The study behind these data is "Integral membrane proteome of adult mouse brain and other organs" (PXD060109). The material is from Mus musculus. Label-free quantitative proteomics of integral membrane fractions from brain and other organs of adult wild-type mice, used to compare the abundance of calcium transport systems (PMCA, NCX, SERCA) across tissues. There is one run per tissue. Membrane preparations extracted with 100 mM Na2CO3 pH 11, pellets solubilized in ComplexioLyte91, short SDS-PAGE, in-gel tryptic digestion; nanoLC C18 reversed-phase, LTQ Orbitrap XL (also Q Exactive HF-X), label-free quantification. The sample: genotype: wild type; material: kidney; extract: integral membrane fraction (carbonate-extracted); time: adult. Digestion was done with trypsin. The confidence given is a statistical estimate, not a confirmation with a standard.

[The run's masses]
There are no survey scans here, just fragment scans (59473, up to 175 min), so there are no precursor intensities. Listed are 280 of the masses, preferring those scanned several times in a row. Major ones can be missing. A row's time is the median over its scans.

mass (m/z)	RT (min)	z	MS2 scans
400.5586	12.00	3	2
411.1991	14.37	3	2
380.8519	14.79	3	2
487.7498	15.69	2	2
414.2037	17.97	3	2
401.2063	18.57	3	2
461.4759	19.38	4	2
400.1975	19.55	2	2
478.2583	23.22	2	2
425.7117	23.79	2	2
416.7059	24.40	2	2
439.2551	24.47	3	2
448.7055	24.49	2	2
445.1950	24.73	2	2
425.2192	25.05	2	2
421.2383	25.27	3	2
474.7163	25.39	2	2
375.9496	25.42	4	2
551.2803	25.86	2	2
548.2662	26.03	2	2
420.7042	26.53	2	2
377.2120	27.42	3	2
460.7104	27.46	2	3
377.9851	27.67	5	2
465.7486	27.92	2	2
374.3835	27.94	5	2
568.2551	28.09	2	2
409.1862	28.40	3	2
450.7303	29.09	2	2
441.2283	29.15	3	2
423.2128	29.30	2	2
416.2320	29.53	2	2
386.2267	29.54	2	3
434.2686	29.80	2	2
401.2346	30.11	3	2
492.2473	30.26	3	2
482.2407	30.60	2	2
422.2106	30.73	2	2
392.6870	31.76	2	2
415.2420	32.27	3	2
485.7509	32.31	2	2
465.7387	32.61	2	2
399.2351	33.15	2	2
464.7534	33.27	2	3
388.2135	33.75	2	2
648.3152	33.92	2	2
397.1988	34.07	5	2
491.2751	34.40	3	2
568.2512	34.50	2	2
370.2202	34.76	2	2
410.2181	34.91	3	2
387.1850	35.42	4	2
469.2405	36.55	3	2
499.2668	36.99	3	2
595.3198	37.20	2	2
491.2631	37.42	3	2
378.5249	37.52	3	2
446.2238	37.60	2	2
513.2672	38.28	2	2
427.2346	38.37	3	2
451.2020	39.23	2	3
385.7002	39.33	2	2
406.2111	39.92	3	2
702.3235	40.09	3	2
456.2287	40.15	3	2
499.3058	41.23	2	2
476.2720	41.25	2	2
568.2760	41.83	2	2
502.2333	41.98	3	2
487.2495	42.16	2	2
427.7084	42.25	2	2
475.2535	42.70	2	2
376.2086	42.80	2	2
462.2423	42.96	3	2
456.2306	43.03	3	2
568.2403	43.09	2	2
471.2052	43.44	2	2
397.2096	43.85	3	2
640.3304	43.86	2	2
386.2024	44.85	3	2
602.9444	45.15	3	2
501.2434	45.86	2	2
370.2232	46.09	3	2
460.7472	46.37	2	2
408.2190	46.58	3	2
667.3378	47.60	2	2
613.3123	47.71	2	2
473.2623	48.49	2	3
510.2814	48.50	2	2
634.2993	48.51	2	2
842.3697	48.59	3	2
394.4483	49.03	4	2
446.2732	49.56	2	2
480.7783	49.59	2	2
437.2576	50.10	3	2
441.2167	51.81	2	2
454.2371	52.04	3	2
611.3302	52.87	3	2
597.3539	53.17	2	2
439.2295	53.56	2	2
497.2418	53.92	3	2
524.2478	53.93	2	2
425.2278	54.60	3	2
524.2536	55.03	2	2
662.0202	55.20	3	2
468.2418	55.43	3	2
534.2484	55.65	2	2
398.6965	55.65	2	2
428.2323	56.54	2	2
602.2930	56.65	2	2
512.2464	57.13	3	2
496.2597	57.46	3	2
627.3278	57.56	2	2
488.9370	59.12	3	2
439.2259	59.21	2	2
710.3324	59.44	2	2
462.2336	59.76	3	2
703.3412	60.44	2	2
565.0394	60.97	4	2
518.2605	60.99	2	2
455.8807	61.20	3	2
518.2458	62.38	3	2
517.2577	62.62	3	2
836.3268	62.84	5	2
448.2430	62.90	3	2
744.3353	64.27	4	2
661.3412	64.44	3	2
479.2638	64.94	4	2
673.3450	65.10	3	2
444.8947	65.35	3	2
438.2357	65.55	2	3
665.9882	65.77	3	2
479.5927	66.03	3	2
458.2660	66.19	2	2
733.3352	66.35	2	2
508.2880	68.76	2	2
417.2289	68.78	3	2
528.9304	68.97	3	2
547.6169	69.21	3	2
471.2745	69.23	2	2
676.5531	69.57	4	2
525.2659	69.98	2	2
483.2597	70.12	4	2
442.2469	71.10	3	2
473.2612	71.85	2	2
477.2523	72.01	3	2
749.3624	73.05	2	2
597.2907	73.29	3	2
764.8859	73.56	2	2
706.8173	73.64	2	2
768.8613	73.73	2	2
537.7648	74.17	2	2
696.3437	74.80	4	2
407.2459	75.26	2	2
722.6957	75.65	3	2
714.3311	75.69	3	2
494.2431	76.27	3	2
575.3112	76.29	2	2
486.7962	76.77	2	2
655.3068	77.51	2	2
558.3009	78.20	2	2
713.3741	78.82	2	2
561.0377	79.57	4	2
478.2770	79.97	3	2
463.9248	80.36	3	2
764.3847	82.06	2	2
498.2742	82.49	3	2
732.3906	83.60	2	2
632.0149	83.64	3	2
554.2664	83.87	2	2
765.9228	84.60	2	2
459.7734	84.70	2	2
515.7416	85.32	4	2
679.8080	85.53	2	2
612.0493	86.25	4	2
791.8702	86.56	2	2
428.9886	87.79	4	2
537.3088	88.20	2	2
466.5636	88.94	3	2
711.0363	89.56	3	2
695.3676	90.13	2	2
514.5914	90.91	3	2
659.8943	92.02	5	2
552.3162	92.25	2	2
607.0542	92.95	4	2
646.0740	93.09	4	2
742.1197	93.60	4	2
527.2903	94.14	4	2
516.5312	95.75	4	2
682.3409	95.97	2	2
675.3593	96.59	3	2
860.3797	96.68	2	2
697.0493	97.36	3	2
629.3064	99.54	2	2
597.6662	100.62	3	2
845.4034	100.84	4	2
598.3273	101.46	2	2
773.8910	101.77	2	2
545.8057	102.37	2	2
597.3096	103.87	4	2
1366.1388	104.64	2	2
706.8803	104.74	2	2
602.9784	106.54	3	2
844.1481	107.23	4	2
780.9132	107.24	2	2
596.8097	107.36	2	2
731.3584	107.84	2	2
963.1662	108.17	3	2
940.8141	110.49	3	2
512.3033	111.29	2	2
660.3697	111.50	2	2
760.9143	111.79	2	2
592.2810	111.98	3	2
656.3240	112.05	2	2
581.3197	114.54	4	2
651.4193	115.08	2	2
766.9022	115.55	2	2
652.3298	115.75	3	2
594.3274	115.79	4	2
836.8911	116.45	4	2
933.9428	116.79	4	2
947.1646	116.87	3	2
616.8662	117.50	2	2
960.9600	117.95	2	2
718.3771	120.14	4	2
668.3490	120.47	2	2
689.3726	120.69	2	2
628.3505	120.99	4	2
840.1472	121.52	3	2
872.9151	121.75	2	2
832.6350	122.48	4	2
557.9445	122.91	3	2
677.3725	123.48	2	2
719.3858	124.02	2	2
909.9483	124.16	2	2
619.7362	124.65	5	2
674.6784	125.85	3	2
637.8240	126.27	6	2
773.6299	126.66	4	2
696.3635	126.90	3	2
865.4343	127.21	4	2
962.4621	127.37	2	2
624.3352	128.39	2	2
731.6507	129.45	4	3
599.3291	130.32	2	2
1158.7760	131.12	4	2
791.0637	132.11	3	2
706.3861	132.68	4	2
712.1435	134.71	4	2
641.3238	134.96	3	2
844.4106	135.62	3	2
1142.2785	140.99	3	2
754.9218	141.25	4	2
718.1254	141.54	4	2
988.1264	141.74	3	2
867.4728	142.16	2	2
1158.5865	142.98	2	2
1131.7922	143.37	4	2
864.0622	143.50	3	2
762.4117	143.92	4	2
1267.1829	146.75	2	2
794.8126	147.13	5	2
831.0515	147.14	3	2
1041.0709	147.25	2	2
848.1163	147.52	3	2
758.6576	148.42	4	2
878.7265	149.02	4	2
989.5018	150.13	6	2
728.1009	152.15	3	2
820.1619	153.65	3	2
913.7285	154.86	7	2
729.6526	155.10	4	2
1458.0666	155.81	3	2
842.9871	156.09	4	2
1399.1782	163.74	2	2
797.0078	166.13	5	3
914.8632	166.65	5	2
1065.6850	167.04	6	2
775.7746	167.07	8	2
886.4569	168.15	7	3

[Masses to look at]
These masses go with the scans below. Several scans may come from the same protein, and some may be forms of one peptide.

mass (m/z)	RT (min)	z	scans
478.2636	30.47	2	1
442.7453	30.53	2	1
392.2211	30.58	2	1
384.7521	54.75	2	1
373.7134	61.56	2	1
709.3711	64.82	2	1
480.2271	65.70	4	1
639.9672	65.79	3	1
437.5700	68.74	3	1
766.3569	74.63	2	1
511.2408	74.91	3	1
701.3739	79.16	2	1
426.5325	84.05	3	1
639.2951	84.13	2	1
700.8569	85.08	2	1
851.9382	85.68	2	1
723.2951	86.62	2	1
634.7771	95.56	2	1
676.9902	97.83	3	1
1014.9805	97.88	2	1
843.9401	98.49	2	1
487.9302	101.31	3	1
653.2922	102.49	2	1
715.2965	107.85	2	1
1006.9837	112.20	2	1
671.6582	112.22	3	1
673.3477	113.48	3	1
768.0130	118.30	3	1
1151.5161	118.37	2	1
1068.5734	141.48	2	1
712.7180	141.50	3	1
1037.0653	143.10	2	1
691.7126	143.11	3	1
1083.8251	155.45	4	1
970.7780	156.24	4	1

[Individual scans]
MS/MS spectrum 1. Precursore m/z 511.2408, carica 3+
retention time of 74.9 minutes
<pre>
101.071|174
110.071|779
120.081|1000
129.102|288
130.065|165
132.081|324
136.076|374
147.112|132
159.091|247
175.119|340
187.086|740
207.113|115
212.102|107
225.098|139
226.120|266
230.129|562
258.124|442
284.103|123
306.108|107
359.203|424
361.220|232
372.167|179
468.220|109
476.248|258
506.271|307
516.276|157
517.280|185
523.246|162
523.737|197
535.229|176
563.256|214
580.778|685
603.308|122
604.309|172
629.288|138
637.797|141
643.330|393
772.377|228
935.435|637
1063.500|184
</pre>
Peak labels: y1 175.119, y3 359.203, y4 506.271, y5 643.330, y6 772.377, y7 935.435, y7++ 468.220, y8 1063.500, y9++ 580.778, y10++ 637.797, b2 258.124, b3 372.167, y8-H2O++ 523.246, y8-NH3++ 523.737, y10-NH3++ 629.288, a2 230.129, int. NP 212.102, int. PQ 226.120, Q immonium 101.071, H immonium 110.071, F immonium 120.081, Y immonium 136.076, W immonium 159.091
Rank 1: AWNPQYEHFPSR (99%)

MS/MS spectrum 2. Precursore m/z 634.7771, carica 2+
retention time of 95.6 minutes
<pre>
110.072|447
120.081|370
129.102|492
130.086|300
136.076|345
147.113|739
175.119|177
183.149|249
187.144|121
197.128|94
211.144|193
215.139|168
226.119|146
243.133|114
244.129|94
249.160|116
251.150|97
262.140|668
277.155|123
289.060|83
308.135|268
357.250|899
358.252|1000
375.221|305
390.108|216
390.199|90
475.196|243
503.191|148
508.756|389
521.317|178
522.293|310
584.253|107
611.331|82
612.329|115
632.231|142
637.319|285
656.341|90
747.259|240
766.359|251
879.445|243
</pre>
Peak labels: y1 147.113, y2 262.140, y3 375.221, y4 522.293, y5 637.319, y6 766.359, y7 879.445, y8++ 508.756, y9++ 584.253, b3 390.108, b4 503.191, b5 632.231, b6 747.259, y1-H2O 129.102, y1-NH3 130.086, y2-H2O 244.129, a4 475.196, int. LE-CO 215.139, int. LE 243.133, int. HL 251.150, int. C(+47.98)H 289.060, H immonium 110.072, F immonium 120.081
Rank 1: TC(+47.98)HLEDFLDK (90%)

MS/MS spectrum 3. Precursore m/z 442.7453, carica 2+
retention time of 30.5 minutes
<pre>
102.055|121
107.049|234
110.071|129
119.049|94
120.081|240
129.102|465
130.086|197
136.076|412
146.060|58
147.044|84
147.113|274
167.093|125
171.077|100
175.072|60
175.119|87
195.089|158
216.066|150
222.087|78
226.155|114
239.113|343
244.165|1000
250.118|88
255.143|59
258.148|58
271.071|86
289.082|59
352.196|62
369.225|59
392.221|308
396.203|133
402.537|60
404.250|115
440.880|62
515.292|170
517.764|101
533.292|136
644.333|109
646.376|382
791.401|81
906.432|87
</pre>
Peak labels: y1 147.113, y4 404.250, y5 533.292, y6 646.376, y7++ 392.221, b2 239.113, b3 352.196, y1-H2O 129.102, y1-NH3 130.086, y5-H2O++ 258.148, E immonium 102.055, H immonium 110.071
Rank 1: THLESGLK (99%)

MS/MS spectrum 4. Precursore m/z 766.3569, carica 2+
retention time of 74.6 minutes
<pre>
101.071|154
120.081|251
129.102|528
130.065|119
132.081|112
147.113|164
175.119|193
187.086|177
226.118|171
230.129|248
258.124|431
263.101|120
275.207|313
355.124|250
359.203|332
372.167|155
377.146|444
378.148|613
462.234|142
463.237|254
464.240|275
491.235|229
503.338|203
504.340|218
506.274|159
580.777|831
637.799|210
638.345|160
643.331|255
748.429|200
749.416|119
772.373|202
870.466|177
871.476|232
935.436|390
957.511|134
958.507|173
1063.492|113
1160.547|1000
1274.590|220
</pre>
The same neutral mass as scan 1, in a different charge state and at about the same time. Recurring here: scan 1's y3, y4, y5, y6, y7, y8, y9++ and y10++.
Peak labels: y1 175.119, y3 359.203, y4 506.274, y5 643.331, y6 772.373, y7 935.436, y8 1063.492, y9 1160.547, y9++ 580.777, y10 1274.590, y10++ 637.799, b2 258.124, b3 372.167, a2 230.129, int. PQ 226.118, Q immonium 101.071, F immonium 120.081
Rank 1: AWNPQYEHFPSR (99%)

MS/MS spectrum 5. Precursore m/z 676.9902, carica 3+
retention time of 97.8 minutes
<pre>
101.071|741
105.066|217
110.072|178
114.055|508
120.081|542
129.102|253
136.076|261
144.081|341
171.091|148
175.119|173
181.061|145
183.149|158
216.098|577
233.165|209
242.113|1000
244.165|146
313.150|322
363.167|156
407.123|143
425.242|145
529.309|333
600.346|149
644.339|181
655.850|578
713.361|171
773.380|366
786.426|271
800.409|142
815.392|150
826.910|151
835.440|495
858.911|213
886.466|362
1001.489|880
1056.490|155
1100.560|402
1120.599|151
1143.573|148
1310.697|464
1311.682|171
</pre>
Peak labels: y2 244.165, y4 529.309, y5 644.339, y6 773.380, y7 886.466, y8 1001.489, y9 1100.560, y11 1310.697, y11++ 655.850, y12++ 713.361, y14++ 815.392, y15++ 858.911, b1 114.055, b2 242.113, b3 313.150, y1-H2O 129.102, y15-CH4SO++ 826.910, int. ASG 216.098, int. SGM(+15.99)D 407.123, int. DPLV 425.242, Q immonium 101.071
Rank 1: (+42.01)-AQASGM(+15.99)DPLVDIEDERPK (99%)

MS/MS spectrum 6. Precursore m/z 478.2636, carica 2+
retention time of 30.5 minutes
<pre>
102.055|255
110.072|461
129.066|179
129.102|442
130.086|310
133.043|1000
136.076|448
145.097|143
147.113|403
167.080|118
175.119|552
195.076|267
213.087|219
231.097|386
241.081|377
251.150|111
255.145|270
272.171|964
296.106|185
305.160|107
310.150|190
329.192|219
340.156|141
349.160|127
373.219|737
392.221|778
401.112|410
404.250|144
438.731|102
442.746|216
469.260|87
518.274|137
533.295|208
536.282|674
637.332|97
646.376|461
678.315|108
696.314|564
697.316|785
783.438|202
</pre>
Relative to scan 3, this peptide measures about 71.04 Da heavier. Shared peaks include scan 3's y1, y4, y5, y6 and y7++. Shifted by that mass: scan 3's b2 to 310.150 (b3 here).
Peak labels: y1 147.113, y4 404.250, y5 533.295, y6 646.376, y7 783.438, y7++ 392.221, y8++ 442.746, b3 310.150, y1-H2O 129.102, y1-NH3 130.086, b7-H2O 678.315, a2 145.097, precursor-H2O++ 469.260, E immonium 102.055, H immonium 110.072
Rank 1: ATHLESGLK (99%)

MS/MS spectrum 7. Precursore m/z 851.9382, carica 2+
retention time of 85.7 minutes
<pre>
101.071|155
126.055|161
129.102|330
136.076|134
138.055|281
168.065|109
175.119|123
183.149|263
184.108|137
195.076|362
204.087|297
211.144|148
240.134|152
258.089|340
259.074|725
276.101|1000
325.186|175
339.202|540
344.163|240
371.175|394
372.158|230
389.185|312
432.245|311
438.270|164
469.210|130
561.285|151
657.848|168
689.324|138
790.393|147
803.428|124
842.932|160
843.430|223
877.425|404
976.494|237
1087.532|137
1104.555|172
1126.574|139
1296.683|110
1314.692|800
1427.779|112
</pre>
Peak labels: y4 432.245, y5 561.285, y7 790.393, y8 877.425, y9 976.494, y10 1104.555, y12 1314.692, y12++ 657.848, y13 1427.779, b2 276.101, b3 389.185, y10-NH3 1087.532, y12-H2O 1296.683, b2-H2O 258.089, b2-NH3 259.074, b3-CH4SO 325.186, b3-H2O 371.175, b3-NH3 372.158, b4-NH3 469.210, a1 101.071, precursor-H2O++ 842.932, precursor-NH3++ 843.430, int. IP-CO 183.149, int. IP 211.144, int. PLQ 339.202, int. PLQV 438.270
Rank 1: QM(+15.99)IPLQVSTQEKN(+0.98)GL (95%)

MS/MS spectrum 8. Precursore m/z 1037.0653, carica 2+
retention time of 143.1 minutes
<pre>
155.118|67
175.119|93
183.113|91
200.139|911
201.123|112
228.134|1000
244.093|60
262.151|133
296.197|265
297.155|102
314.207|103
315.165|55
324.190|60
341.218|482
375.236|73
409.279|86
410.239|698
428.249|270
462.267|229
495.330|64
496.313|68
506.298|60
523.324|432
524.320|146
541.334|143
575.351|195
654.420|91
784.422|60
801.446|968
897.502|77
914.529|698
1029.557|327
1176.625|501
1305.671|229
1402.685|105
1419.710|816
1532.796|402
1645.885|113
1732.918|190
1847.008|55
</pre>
Peak labels: y1 175.119, y2 262.151, y3 375.236, y4 462.267, y5 575.351, y7 801.446, y8 914.529, y9 1029.557, y10 1176.625, y11 1305.671, y12 1419.710, y13 1532.796, y14 1645.885, y15 1732.918, b2 228.134, b3 341.218, b4 428.249, b5 541.334, b6 654.420, b8 897.502, y7-NH3 784.422, y12-NH3 1402.685, b3-NH3 324.190, b4-H2O 410.239, b5-H2O 523.324, a2 200.139, int. LS-H2O 183.113, int. LS 201.123, int. NE 244.093, int. ILS-H2O 296.197, int. ILS 314.207
Rank 1: NILSLINEFDLPELSISR (99%)

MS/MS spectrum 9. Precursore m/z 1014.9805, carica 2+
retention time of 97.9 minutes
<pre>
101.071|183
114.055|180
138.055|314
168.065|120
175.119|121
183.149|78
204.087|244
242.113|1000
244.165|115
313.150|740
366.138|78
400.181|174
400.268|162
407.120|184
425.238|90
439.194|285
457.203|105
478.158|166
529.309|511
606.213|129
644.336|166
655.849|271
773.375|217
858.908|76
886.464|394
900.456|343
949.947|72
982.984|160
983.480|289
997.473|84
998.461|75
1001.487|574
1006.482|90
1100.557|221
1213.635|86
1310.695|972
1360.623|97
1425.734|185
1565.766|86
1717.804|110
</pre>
Same neutral mass as scan 5, at another charge and at about the same time. Recurring here: that scan's y5, y6, y7, y8, y9, y11, y11++ and y15++.
Peak labels: y2 244.165, y3 400.268, y4 529.309, y5 644.336, y6 773.375, y7 886.464, y8 1001.487, y9 1100.557, y10 1213.635, y11 1310.695, y11++ 655.849, y12 1425.734, y15++ 858.908, b1 114.055, b2 242.113, b3 313.150, b4 400.181, b5 457.203, y8-H2O 983.480, y17-NH3++ 949.947, b5-H2O 439.194, precursor-CH4SO++ 982.984, int. SGM(+15.99)D 407.120, int. DPLV 425.238, Q immonium 101.071
Rank 1: (+42.01)-AQASGM(+15.99)DPLVDIEDERPK (99%)

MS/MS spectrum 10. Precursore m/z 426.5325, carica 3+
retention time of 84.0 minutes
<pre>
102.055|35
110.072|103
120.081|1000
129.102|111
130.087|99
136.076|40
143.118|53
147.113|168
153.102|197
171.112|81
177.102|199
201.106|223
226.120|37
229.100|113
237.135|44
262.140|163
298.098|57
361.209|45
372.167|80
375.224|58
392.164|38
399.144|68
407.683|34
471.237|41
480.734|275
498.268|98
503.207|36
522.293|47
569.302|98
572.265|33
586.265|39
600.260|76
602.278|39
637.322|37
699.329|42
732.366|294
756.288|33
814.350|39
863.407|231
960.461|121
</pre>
Against scan 2, this peptide measures about 9.04 Da heavier. Shared peaks include that scan's y1, y2, y3, y4 and y5. Moved by the same mass: that scan's b3 to 399.144.
Peak labels: y1 147.113, y2 262.140, y3 375.224, y4 522.293, y5 637.322, b3 399.144, y1-H2O 129.102, y1-NH3 130.087, E immonium 102.055, H immonium 110.072, F immonium 120.081
Rank 1: TC(+57.02)HLEDFLDK (99%)
Probably co-isolated: LGFPMYAHVDK, charge 3, m/z 426.55; its peaks: b2 171.112, y3 361.209, y4 498.268, y5 569.302, y6 732.366, y7 863.407, y8 960.461

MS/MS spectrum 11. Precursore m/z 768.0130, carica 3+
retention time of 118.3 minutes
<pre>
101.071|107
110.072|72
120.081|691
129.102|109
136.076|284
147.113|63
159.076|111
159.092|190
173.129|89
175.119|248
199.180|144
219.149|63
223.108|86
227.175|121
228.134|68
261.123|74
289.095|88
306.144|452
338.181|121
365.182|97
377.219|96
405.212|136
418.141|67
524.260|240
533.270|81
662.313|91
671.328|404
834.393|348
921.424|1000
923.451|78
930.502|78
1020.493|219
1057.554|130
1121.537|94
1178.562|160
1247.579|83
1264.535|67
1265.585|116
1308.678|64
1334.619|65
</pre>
Peak labels: y1 175.119, y2 338.181, y3 524.260, y4 671.328, y5 834.393, y6 921.424, y7 1020.493, y8 1121.537, y9 1178.562, y10 1265.585, b2 159.076, b3 306.144, b4 405.212, b5 533.270, b6 662.313, y10-H2O 1247.579, y11-H2O 1334.619, b12-H2O 1264.535, a4 377.219, int. VQ 228.134, int. C(+57.02)Q 289.095, int. QEC(+57.02) 418.141, Q immonium 101.071, F immonium 120.081, Y immonium 136.076, W immonium 159.092
Rank 1: TGFVQEC(+57.02)QSSGTVSYFWYR (99%)

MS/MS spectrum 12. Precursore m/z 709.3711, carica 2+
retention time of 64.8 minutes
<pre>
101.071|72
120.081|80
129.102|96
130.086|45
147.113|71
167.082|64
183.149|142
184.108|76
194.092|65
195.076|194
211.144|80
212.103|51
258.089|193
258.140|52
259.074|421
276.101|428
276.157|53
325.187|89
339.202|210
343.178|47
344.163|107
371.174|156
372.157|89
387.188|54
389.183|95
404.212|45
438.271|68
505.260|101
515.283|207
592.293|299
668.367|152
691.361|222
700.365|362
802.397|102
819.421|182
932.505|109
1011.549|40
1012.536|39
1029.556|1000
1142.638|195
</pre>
Against scan 7, this peptide measures about 285.13 Da lighter. The peaks in common include scan 7's b2 and b3. Moved by the same mass: that scan's y4 to 147.113 (y1 here), y5 to 276.157 (y2 here), y7 to 505.260 (y4 here), y8 to 592.293 (y5 here), y9 to 691.361 (y6 here).
Peak labels: y1 147.113, y2 276.157, y3 404.212, y4 505.260, y5 592.293, y6 691.361, y7 819.421, y8 932.505, y9 1029.556, y9++ 515.283, y10 1142.638, b2 276.101, b3 389.183, y1-H2O 129.102, y1-NH3 130.086, y3-NH3 387.188, y7-NH3 802.397, y9-H2O 1011.549, y9-NH3 1012.536, b2-CH4SO 212.103, b2-H2O 258.089, b2-NH3 259.074, b3-CH4SO 325.187, b3-H2O 371.174, b3-NH3 372.157, a1 101.071, precursor-H2O++ 700.365, int. IP-CO 183.149, int. IP 211.144, int. PLQ 339.202, int. PLQV 438.271
Rank 1: QM(+15.99)IPLQVSTQEK (99%)

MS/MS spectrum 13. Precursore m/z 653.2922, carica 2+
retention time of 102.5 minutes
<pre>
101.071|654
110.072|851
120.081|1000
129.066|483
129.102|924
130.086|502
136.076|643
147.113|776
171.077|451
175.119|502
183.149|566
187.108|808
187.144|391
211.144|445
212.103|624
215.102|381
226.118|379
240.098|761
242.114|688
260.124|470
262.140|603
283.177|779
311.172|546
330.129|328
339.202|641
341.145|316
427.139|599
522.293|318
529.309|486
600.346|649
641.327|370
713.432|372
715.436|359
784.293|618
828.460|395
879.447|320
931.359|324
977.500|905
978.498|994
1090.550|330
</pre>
Compared with scan 10, this peptide measures about 27.99 Da heavier. Recurring here: that scan's y1, y2 and y4. Shifted by that mass: scan 10's b3 to 427.139.
Peak labels: y1 147.113, y2 262.140, y4 522.293, y7 879.447, b3 427.139, b6 784.293, b7 931.359, y1-H2O 129.102, y1-NH3 130.086, H immonium 110.072, F immonium 120.081
Rank 1: (+27.99)-TC(+57.02)HLEDFLDK (75%); T(+27.99)C(+57.02)HLEDFLDK (5%)
Positional isomers that this scan does not fully resolve.

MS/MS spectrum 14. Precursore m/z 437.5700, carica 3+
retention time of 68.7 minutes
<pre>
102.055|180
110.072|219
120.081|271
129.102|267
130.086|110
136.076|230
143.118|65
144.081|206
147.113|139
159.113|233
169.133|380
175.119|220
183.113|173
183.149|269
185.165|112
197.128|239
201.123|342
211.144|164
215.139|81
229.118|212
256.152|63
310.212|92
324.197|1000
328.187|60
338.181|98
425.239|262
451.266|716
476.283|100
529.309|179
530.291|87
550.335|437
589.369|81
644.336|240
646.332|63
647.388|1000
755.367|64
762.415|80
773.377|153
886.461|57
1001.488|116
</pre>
Compared with scan 9, this peptide measures about 718.26 Da lighter. Recurring here: that scan's y4, y5, y6, y7 and y8.
Peak labels: y1 147.113, y4 529.309, y5 644.336, y6 773.377, y7 886.461, y8 1001.488, b2 211.144, b3 310.212, b4 425.239, y1-H2O 129.102, y1-NH3 130.086, y4-H2O++ 256.152, y6-H2O 755.367, a2 183.149, int. LVD 328.187, E immonium 102.055
Rank 1: PLVDIEDERPK (99%)

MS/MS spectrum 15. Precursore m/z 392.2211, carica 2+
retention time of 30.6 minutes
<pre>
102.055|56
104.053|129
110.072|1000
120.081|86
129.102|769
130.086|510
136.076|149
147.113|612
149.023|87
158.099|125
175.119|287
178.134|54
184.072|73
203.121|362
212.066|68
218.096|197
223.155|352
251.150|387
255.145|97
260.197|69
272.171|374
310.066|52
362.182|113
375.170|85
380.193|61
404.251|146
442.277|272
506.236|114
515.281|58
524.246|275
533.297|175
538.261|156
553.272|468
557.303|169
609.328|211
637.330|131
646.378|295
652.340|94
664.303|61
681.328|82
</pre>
Against scan 3, this peptide measures about 101.05 Da lighter. Shared peaks include that scan's y1, y4, y5 and y6. Moved by the same mass: scan 3's b3 to 251.150 (b2 here).
Peak labels: y1 147.113, y2 260.197, y4 404.251, y5 533.297, y6 646.378, b2 251.150, b3 380.193, b5 524.246, b6 637.330, y1-H2O 129.102, y1-NH3 130.086, y5-H2O 515.281, b3-H2O 362.182, b5-H2O 506.236, a2 223.155, E immonium 102.055, H immonium 110.072
Rank 1: HLESGLK (99%)

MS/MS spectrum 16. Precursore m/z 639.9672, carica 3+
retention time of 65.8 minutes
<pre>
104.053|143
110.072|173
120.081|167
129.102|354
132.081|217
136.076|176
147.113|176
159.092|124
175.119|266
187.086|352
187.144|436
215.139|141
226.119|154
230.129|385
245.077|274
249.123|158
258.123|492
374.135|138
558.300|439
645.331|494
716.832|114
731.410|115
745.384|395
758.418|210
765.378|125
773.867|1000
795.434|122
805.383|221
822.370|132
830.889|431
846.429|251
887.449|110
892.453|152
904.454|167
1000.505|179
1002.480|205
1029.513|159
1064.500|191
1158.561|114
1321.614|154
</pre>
Compared with scan 1, the neutral mass is about 386.18 Da heavier. The peaks in common include scan 1's b2. Shifted by that mass: that scan's y3 to 745.384 (y6 here), y4 to 892.453 (y7 here), y5 to 1029.513 (y8 here), y6 to 1158.561 (y9 here), y7 to 1321.614 (y10 here).
Peak labels: y1 147.113, y6 745.384, y7 892.453, y8 1029.513, y9 1158.561, y10 1321.614, y12++ 773.867, y13++ 830.889, b2 258.123, y1-H2O 129.102, y11-NH3++ 716.832, y13-NH3++ 822.370, a2 230.129, int. PQ 226.119, H immonium 110.072, F immonium 120.081, Y immonium 136.076, W immonium 159.092
Rank 1: AWNPQYEHFPSREEK (99%)

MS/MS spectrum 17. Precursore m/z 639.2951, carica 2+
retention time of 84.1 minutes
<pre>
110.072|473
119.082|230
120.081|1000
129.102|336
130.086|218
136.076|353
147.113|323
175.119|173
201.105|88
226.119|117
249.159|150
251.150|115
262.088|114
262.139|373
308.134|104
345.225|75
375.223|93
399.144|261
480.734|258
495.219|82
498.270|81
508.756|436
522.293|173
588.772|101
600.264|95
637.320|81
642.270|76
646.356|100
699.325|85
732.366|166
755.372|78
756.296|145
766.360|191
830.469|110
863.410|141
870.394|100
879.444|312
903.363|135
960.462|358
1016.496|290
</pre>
Same neutral mass as scan 10, in a different charge state and at about the same time. Shared peaks include scan 10's b3, y1, y2, y3, y4 and y5.
Peak labels: y1 147.113, y2 262.139, y3 375.223, y4 522.293, y5 637.320, y6 766.360, y7 879.444, y8 1016.496, y8++ 508.756, y9++ 588.772, b2 262.088, b3 399.144, b6 756.296, b7 903.363, y1-H2O 129.102, y1-NH3 130.086, int. HL 251.150, int. HLED 495.219, H immonium 110.072, F immonium 120.081
Rank 1: TC(+57.02)HLEDFLDK (99%)

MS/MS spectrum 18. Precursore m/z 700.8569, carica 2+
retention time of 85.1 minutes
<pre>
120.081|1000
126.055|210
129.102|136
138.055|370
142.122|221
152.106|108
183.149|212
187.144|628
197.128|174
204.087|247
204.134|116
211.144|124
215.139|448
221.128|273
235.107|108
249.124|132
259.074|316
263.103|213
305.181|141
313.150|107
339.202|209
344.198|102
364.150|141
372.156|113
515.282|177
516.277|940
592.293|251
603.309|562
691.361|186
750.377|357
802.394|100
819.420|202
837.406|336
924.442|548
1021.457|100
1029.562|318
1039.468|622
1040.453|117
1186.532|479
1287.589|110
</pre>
Against scan 12, the neutral mass is about 17.03 Da lighter. The peaks in common include scan 12's y5, y6, y7, y9 and y9++. Moved by the same mass: that scan's b2 to 259.074, b3 to 372.156.
Peak labels: y5 592.293, y6 691.361, y7 819.420, y9 1029.562, y9++ 515.282, b2 259.074, b3 372.156, y1-H2O 129.102, y7-NH3 802.394
Rank 1: (-17.03)-QM(+15.99)IPLQVSTQEK (90%)
Probably co-isolated: LTFDSSFSPNTGK, charge 2, m/z 700.84; its peaks: y2 204.134, b2 215.139, y3 305.181, y5 516.277, y6 603.309, y7 750.377, y8 837.406, y9 924.442, y10 1039.468, y11 1186.532, y12 1287.589

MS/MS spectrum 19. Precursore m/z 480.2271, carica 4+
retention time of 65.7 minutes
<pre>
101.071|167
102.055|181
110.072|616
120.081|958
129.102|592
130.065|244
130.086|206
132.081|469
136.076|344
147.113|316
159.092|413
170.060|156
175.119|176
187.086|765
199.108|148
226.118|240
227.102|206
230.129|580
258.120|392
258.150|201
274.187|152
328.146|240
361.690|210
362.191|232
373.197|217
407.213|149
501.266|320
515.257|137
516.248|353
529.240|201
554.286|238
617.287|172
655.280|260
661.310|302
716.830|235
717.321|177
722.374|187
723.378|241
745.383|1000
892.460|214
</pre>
The same neutral mass as scan 16, in a different charge state and at about the same time. Shared peaks include that scan's b2, y1, y6 and y7.
Peak labels: y1 147.113, y6 745.383, y6++ 373.197, y7 892.460, y8++ 515.257, y10++ 661.310, y12+++ 516.248, b2 258.120, y1-H2O 129.102, y1-NH3 130.086, y2-H2O 258.150, y11-NH3++ 716.830, a2 230.129, int. PQ 226.118, int. PQYEH 655.280, Q immonium 101.071, E immonium 102.055, H immonium 110.072, F immonium 120.081, Y immonium 136.076, W immonium 159.092
Rank 1: AWNPQYEHFPSREEK (99%)

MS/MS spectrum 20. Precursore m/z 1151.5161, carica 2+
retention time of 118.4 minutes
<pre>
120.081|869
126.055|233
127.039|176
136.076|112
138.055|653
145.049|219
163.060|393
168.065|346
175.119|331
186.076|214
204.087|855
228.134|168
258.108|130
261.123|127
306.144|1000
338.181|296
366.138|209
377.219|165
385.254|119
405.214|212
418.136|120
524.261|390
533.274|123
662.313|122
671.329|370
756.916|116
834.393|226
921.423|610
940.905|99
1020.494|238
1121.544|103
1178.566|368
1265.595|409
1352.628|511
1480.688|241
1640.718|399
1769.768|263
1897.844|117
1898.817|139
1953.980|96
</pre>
The same neutral mass as scan 11, at another charge and at about the same time. The peaks in common include that scan's y3, y4, y5, y6, y7, y8, y9 and y10.
Peak labels: y1 175.119, y2 338.181, y3 524.261, y4 671.329, y5 834.393, y6 921.423, y7 1020.494, y8 1121.544, y9 1178.566, y10 1265.595, y11 1352.628, y12 1480.688, y13 1640.718, y14 1769.768, b3 306.144, b4 405.214, b5 533.274, b6 662.313, y15-NH3++ 940.905, a4 377.219, int. VQ 228.134, int. QE 258.108, int. QEC(+57.02) 418.136, F immonium 120.081, Y immonium 136.076
Rank 1: TGFVQEC(+57.02)QSSGTVSYFWYR (99%)

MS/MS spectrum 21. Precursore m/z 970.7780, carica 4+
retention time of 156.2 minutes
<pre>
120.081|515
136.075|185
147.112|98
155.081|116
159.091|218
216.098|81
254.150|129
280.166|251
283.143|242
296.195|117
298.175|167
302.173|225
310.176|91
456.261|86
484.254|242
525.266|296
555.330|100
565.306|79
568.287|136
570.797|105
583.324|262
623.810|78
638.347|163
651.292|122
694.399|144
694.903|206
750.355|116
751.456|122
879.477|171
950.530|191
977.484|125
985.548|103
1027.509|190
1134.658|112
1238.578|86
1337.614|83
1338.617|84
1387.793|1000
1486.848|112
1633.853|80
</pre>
Peak labels: y1 147.112, y2 310.176, y4 525.266, y5 638.347, y7 879.477, y8 950.530, y10 1134.658, y13 1387.793, y13++ 694.399, y14 1486.848, y18++ 985.548, b5 651.292, b6 750.355, b8 977.484, b10 1238.578, b11 1337.614, a2 283.143, int. PG 155.081, int. SQ 216.098, int. VPG 254.150, int. LPS-H2O 280.166, int. LPS 298.175, int. PSLW 484.254, int. PGWVQ 568.287, int. PSLWV 583.324, F immonium 120.081, Y immonium 136.075, W immonium 159.091, y13++ 13C 694.903, b11 13C 1338.617
Rank 1: FYPGWVQVTC(+57.02)VLLSFLPSLWVPGVALAQLLSQYK (90%)

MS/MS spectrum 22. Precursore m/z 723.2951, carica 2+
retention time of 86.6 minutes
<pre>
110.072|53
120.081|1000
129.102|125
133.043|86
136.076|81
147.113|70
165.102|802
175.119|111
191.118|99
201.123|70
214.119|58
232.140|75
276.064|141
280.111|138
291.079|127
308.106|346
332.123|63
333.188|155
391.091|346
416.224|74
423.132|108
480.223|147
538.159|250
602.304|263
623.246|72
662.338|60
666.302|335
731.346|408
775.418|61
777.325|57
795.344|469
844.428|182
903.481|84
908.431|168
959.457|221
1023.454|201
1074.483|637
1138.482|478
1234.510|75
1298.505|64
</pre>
Peak labels: y1 175.119, y2 232.140, y3 333.188, y4 480.223, y5 666.302, y6 795.344, y7 908.431, y8 1023.454, y9 1138.482, y10 1298.505, b2 308.106, b3 423.132, b4 538.159, y4-CH4SO 416.224, y5-CH4SO 602.304, y6-CH4SO 731.346, y7-CH4SO 844.428, y8-CH4SO 959.457, y9-CH4SO 1074.483, y10-CH4SO 1234.510, a2 280.111, int. C(+57.02)D 276.064, int. C(+57.02)DD 391.091, F immonium 120.081, C(cam) immonium 133.043
Rank 1: FC(+57.02)DDIEWM(+15.99)TGR (99%)

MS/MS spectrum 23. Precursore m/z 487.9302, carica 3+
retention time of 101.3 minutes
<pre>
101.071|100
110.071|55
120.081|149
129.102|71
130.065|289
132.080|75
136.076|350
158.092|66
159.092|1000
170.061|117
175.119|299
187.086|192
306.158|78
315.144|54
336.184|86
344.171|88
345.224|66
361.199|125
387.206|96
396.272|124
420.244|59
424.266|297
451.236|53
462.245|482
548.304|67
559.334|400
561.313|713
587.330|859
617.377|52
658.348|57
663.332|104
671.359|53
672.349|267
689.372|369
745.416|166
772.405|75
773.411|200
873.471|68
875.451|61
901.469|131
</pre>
Peak labels: y1 175.119, y2 361.199, y3 462.245, y4 561.313, y5 689.372, y6 875.451, b4 424.266, b5 587.330, b6 773.411, b6++ 387.206, b7 901.469, b7++ 451.236, y1-NH3 158.092, y2-NH3 344.171, y5-H2O 671.359, y5-NH3 672.349, y5-H2O++ 336.184, a4 396.272, a5 559.334, a6 745.416, a7 873.471, int. WQ 315.144, Q immonium 101.071, Y immonium 136.076, W immonium 159.092
Rank 1: RPGLYWQVTWR (99%)

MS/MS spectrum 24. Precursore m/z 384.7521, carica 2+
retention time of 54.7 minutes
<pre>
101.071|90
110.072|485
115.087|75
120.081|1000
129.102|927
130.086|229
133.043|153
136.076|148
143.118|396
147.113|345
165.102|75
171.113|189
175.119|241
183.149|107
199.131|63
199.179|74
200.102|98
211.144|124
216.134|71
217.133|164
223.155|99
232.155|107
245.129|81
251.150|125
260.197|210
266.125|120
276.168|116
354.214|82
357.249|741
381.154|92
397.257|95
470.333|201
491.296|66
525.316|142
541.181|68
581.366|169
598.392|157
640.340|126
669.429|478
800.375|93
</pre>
Peak labels: y1 147.113, y2 260.197, y3 357.249, y4 470.333, y5 598.392, y6 669.429, b2 171.113, y1-H2O 129.102, y1-NH3 130.086, y5-NH3 581.366, b5-H2O 491.296, a2 143.118, Q immonium 101.071
Rank 1: VAQLPLK (99%)

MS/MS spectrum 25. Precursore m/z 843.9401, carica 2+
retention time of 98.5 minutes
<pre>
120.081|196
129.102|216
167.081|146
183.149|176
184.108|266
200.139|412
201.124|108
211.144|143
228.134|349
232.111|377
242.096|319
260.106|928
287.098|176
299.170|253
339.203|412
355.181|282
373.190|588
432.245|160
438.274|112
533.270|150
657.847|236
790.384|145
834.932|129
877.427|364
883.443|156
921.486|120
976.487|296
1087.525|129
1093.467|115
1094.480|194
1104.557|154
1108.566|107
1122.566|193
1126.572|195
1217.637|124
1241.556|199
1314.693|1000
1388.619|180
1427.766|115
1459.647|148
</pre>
Compared with scan 7, the neutral mass is about 16.00 Da lighter. Shared peaks include scan 7's y4, y7, y8, y9, y10, y12, y12++ and y13. Moved by the same mass: that scan's b2 to 260.106, b3 to 373.190.
Peak labels: y4 432.245, y7 790.384, y8 877.427, y9 976.487, y10 1104.557, y11 1217.637, y12 1314.693, y12++ 657.847, y13 1427.766, b2 260.106, b3 373.190, y10-NH3 1087.525, b2-H2O 242.096, b3-H2O 355.181, b10-H2O 1108.566, a2 232.111, precursor-H2O++ 834.932, int. IP-CO 183.149, int. QV-CO 200.139, int. IP 211.144, int. QV 228.134, int. PLQ 339.203, int. PLQV 438.274
Rank 1: QMIPLQVSTQEKN(+0.98)GL (95%)

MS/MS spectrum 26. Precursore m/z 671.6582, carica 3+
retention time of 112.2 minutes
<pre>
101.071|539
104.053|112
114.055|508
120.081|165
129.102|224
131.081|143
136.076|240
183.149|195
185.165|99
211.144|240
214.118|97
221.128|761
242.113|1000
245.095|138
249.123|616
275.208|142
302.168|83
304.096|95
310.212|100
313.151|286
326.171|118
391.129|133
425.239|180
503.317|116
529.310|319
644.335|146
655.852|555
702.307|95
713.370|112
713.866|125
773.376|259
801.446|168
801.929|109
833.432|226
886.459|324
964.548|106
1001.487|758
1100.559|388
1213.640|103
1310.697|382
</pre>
Compared with scan 9, the neutral mass is about 15.99 Da lighter. Shared peaks include that scan's y5, y6, y7, y8, y9, y10, y11 and y11++.
Peak labels: y4 529.310, y5 644.335, y6 773.376, y7 886.459, y8 1001.487, y9 1100.559, y10 1213.640, y11 1310.697, y11++ 655.852, y12++ 713.370, b1 114.055, b2 242.113, b3 313.151, y1-H2O 129.102, a2 214.118, int. PL-CO 183.149, int. PL 211.144, int. GMD 304.096, int. PLV 310.212, int. DPL 326.171, int. SGMD 391.129, int. DPLV 425.239, Q immonium 101.071, M immonium 104.053, y12++ 13C 713.866
Rank 1: (+42.01)-AQASGMDPLVDIEDERPK (99%)

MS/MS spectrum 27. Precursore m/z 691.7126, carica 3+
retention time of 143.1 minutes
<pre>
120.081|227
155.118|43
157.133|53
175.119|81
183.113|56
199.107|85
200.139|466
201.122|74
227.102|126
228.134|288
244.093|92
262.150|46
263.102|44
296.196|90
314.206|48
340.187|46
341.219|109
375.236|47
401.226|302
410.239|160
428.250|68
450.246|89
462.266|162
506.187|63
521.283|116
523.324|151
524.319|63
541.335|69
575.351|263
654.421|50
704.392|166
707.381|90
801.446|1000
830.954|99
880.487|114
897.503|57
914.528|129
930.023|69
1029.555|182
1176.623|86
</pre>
Same neutral mass as scan 8, in a different charge state and at about the same time. Shared peaks include scan 8's y2, y3, y4, y5, y7, y8, y9 and y10.
Peak labels: y1 175.119, y2 262.150, y3 375.236, y4 462.266, y5 575.351, y6 704.392, y7 801.446, y7++ 401.226, y8 914.528, y9 1029.555, y10 1176.623, b2 228.134, b3 341.219, b4 428.250, b5 541.335, b6 654.421, b8 897.503, b4-H2O 410.239, b5-H2O 523.324, a2 200.139, int. LS-H2O 183.113, int. PE-CO 199.107, int. LS 201.122, int. PE 227.102, int. NE 244.093, int. FD 263.102, int. ILS-H2O 296.196, int. ILS 314.206, int. LPE 340.187, int. NEFD 506.187, F immonium 120.081
Rank 1: NILSLINEFDLPELSISR (99%)

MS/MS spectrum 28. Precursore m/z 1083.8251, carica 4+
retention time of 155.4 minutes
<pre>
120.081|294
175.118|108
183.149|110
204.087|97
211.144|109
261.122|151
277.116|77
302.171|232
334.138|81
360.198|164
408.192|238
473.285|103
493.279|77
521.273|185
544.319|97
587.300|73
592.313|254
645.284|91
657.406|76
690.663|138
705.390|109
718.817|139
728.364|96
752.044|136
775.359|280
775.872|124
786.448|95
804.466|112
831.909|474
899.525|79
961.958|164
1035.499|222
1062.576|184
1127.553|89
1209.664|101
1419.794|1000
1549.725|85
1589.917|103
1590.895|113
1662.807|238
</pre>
Peak labels: y1 175.118, y3 360.198, y4 473.285, y5 544.319, y6 657.406, y7 786.448, y8 899.525, y9 1062.576, y10 1209.664, y12 1419.794, y14 1589.917, b3 408.192, b4 521.273, b12++ 645.284, b13++ 718.817, b14 1549.725, b14++ 775.359, b15 1662.807, b15++ 831.909, b17++ 961.958, b18++ 1035.499, b20++ 1127.553, a4 493.279, int. IP-CO 183.149, int. IP 211.144, int. PY 261.122, int. FE 277.116, int. FEG 334.138, int. PYFIA 592.313, F immonium 120.081
Rank 1: FPYLC(+57.02)QTHGGGAFLIPYFIALVFEGIPLFYIELAIGQR with an M+1 precursor (98%)

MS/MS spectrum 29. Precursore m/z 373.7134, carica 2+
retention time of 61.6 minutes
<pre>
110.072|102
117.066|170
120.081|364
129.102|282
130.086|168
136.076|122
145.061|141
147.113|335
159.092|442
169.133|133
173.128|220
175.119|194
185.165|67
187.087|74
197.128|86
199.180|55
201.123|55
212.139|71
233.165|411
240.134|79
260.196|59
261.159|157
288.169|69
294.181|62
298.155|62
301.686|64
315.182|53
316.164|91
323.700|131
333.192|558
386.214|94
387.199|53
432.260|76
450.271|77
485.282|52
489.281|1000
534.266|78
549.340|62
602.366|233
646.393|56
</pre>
Peak labels: y1 147.113, y2 333.192, y3 432.260, y4 489.281, y5 602.366, y5++ 301.686, b2 145.061, y1-H2O 129.102, y1-NH3 130.086, y2-H2O 315.182, y2-NH3 316.164, b3-H2O 240.134, a2 117.066, int. SI-CO 173.128, int. SI 201.123, W immonium 159.092
Rank 1: GSIGVWK (98%)

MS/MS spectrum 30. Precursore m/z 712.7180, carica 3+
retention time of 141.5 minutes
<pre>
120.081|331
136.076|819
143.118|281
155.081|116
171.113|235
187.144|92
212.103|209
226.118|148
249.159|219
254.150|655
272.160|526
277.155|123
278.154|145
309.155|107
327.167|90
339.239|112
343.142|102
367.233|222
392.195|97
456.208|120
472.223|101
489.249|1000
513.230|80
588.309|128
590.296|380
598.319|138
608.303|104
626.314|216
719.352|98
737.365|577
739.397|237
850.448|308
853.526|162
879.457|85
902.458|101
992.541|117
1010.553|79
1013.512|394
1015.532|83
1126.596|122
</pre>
Peak labels: y2 278.154, y3 392.195, y4 489.249, y5 590.296, y6 737.365, y7 850.448, y8 1013.512, y9 1126.596, b2 171.113, b3 272.160, b11 1010.553, y4-NH3 472.223, y6-H2O 719.352, b3-H2O 254.150, b4-H2O 367.233, b10-H2O 879.457, b11-H2O 992.541, a2 143.118, int. PG 155.081, int. PN 212.103, int. PGA 226.118, int. IY-CO 249.159, int. IY 277.155, int. PGAT 327.167, int. PNM 343.142, int. PGATE 456.208, int. PGATEG 513.230, F immonium 120.081, Y immonium 136.076
Rank 1: GLTLPGATEGLIYLFTPNMK (99%)

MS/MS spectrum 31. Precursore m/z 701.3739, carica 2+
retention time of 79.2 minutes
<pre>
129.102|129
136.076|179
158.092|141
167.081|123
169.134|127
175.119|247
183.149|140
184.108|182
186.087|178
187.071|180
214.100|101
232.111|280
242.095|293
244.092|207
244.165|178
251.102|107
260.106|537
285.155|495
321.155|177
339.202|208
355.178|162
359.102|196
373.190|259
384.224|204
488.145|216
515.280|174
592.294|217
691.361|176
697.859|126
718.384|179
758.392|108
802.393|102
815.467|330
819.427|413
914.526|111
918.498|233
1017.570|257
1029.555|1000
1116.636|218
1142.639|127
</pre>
Compared with scan 12, the neutral mass is about 15.99 Da lighter. The peaks in common include that scan's y5, y6, y7, y9, y9++ and y10. Shifted by that mass: scan 12's b2 to 260.106, b3 to 373.190.
Peak labels: y5 592.294, y6 691.361, y7 819.427, y9 1029.555, y9++ 515.280, y10 1142.639, b2 260.106, b3 373.190, y1-H2O 129.102, y7-NH3 802.393, b2-H2O 242.095, b3-H2O 355.178, a2 232.111, int. PLQ 339.202
Rank 1: QMIPLQVSTQEK (90%)

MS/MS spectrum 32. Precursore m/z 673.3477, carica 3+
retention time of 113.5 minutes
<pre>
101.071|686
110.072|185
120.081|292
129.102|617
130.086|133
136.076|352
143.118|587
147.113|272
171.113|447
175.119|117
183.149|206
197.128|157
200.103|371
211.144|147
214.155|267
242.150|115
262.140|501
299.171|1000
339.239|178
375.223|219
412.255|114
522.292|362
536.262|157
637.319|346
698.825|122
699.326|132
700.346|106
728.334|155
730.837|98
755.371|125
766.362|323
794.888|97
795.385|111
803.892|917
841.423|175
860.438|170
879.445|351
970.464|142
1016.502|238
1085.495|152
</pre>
Compared with scan 2, the neutral mass is about 749.48 Da heavier. Shared peaks include that scan's y1, y2, y3, y4, y5, y6 and y7.
Peak labels: y1 147.113, y2 262.140, y3 375.223, y4 522.292, y5 637.319, y6 766.362, y7 879.445, y8 1016.502, y11++ 698.825, y12++ 755.371, y13++ 803.892, y14++ 860.438, b2 171.113, b3 299.171, b4 412.255, y1-H2O 129.102, y1-NH3 130.086, y13-H2O++ 794.888, y13-NH3++ 795.385, a2 143.118, int. LP-CO 183.149, int. AQ 200.103, int. LP 211.144, int. QL-CO 214.155, int. QL 242.150, int. PLK 339.239, int. PLKTC(+47.98)H 728.334, Q immonium 101.071, H immonium 110.072, F immonium 120.081, y11++ 13C 699.326
Rank 1: VAQLPLKTC(+47.98)HLEDFLDK (85%)

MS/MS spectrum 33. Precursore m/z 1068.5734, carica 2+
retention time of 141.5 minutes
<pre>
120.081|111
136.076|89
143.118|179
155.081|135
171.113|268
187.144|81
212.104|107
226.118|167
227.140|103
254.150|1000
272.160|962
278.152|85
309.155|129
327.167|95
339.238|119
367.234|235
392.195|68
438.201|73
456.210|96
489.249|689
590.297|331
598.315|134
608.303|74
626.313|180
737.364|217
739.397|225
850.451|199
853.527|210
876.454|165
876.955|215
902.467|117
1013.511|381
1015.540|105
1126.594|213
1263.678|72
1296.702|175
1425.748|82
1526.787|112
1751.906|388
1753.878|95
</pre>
The same neutral mass as scan 30, at another charge and at about the same time. Shared peaks include scan 30's y2, y3, y4, y5, y6, y7, y8 and y9.
Peak labels: y2 278.152, y3 392.195, y4 489.249, y5 590.297, y6 737.364, y7 850.451, y8 1013.511, y9 1126.594, y11 1296.702, y12 1425.748, y13 1526.787, y16 1751.906, y16++ 876.454, b2 171.113, b3 272.160, b3-H2O 254.150, b4-H2O 367.234, a2 143.118, int. PG 155.081, int. PN 212.104, int. PGA 226.118, int. PGAT 327.167, int. PGATE 456.210, F immonium 120.081, Y immonium 136.076, y16++ 13C 876.955
Rank 1: GLTLPGATEGLIYLFTPNMK (99%)

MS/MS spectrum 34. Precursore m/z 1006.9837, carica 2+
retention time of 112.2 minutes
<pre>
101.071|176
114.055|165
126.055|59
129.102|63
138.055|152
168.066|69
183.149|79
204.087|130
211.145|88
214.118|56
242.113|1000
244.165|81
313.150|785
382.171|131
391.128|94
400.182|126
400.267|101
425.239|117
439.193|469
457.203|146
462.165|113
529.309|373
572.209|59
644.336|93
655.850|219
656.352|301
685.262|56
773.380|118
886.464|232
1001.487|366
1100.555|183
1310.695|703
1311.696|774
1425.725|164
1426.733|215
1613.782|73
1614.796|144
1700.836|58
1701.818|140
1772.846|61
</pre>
Same neutral mass as scan 26, at another charge and at about the same time. Shared peaks include scan 26's y4, y5, y6, y7, y8, y9, y11 and y11++.
Peak labels: y2 244.165, y3 400.267, y4 529.309, y5 644.336, y6 773.380, y7 886.464, y8 1001.487, y9 1100.555, y11 1310.695, y11++ 655.850, y12 1425.725, y14 1613.782, b1 114.055, b2 242.113, b3 313.150, b4 400.182, b5 457.203, y1-H2O 129.102, b4-H2O 382.171, b5-H2O 439.193, b7-H2O 685.262, a2 214.118, int. PL-CO 183.149, int. PL 211.145, int. SGMD 391.128, int. DPLV 425.239, Q immonium 101.071, y11++ 13C 656.352, y11 13C 1311.696, y12 13C 1426.733
Rank 1: (+42.01)-AQASGMDPLVDIEDERPK (99%)

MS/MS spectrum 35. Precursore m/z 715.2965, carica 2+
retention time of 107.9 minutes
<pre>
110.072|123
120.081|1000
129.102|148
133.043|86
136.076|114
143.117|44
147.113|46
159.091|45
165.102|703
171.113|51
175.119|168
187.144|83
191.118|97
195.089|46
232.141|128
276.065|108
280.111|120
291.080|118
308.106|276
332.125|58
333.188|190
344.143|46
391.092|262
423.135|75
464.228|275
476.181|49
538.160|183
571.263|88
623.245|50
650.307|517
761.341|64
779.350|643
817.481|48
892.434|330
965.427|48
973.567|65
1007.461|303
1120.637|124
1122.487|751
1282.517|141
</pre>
Compared with scan 22, the neutral mass is about 16.00 Da lighter. Shared peaks include that scan's b2, b3, b4, y1, y2 and y3. Shifted by that mass: that scan's y4 to 464.228, y5 to 650.307, y6 to 779.350, y7 to 892.434, y8 to 1007.461.
Peak labels: y1 175.119, y2 232.141, y3 333.188, y4 464.228, y5 650.307, y6 779.350, y7 892.434, y8 1007.461, y9 1122.487, y10 1282.517, b2 308.106, b3 423.135, b4 538.160, y6-H2O 761.341, a2 280.111, int. C(+57.02)D 276.065, int. DDI 344.143, int. C(+57.02)DD 391.092, F immonium 120.081, C(cam) immonium 133.043, W immonium 159.091
Rank 1: FC(+57.02)DDIEWMTGR (99%)

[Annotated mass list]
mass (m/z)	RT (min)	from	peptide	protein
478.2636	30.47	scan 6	ATHLESGLK	Slc6a18
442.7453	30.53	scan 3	THLESGLK	Slc6a18
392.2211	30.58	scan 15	HLESGLK	Slc6a18
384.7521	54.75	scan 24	VAQLPLK	Slc6a18
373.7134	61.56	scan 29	GSIGVWK	Slc6a18
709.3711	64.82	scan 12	QM(+15.99)IPLQVSTQEK	Slc22a6
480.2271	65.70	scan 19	AWNPQYEHFPSREEK	Slc6a18
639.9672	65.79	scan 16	AWNPQYEHFPSREEK	Slc6a18
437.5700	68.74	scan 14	PLVDIEDERPK	Slc6a18
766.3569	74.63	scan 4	AWNPQYEHFPSR	Slc6a18
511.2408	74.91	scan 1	AWNPQYEHFPSR	Slc6a18
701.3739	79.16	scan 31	QMIPLQVSTQEK	Slc22a6
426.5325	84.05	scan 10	TC(+57.02)HLEDFLDK	Slc6a18
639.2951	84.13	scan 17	TC(+57.02)HLEDFLDK	Slc6a18
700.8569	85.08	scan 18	(-17.03)-QM(+15.99)IPLQVSTQEK	Slc22a6
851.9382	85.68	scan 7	QM(+15.99)IPLQVSTQEKN(+0.98)GL	Slc22a6
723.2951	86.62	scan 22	FC(+57.02)DDIEWM(+15.99)TGR	Slc6a18
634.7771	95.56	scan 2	TC(+47.98)HLEDFLDK	Slc6a18
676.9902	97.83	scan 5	(+42.01)-AQASGM(+15.99)DPLVDIEDERPK	Slc6a18
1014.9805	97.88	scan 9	(+42.01)-AQASGM(+15.99)DPLVDIEDERPK	Slc6a18
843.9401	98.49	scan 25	QMIPLQVSTQEKN(+0.98)GL	Slc22a6
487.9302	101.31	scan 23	RPGLYWQVTWR	Slc6a18
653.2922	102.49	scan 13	(+27.99)-TC(+57.02)HLEDFLDK (site uncertain)	Slc6a18
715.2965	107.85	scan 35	FC(+57.02)DDIEWMTGR	Slc6a18
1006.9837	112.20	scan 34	(+42.01)-AQASGMDPLVDIEDERPK	Slc6a18
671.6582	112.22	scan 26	(+42.01)-AQASGMDPLVDIEDERPK	Slc6a18
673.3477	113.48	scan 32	VAQLPLKTC(+47.98)HLEDFLDK	Slc6a18
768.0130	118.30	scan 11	TGFVQEC(+57.02)QSSGTVSYFWYR	Slc6a18
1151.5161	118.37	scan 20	TGFVQEC(+57.02)QSSGTVSYFWYR	Slc6a18
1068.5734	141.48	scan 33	GLTLPGATEGLIYLFTPNMK	Slc6a18
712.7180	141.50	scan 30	GLTLPGATEGLIYLFTPNMK	Slc6a18
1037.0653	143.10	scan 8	NILSLINEFDLPELSISR	Slc6a18
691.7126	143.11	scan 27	NILSLINEFDLPELSISR	Slc6a18
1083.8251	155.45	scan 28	FPYLC(+57.02)QTHGGGAFLIPYFIALVFEGIPLFYIELAIGQR with an M+1 precursor	Slc6a18
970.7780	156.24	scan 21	FYPGWVQVTC(+57.02)VLLSFLPSLWVPGVALAQLLSQYK	Slc6a18

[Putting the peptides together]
- Scans 1, 2, 3, 4, 5, 6, 8, 9, 10, 11, 13, 14, 15, 16, 17, 19, 20, 21, 22, 23, 24, 26, 27, 28, 29, 30, 32, 33, 34 and 35: 18 peptides of Sodium-dependent neutral amino acid transporter B(0)AT3 (Slc6a18, O88576). These scans cover residues 2-19, 43-80, 84-90, 145-163, 226-245, 325-342, 360-376, 499-520, 547-595 and 600-608 of its 615 residues.
- Scans 7, 12, 18, 25 and 31: 2 peptides of Solute carrier family 22 member 6 (Slc22a6, Q8VC69). These scans cover residues 531-545 of its 545 residues.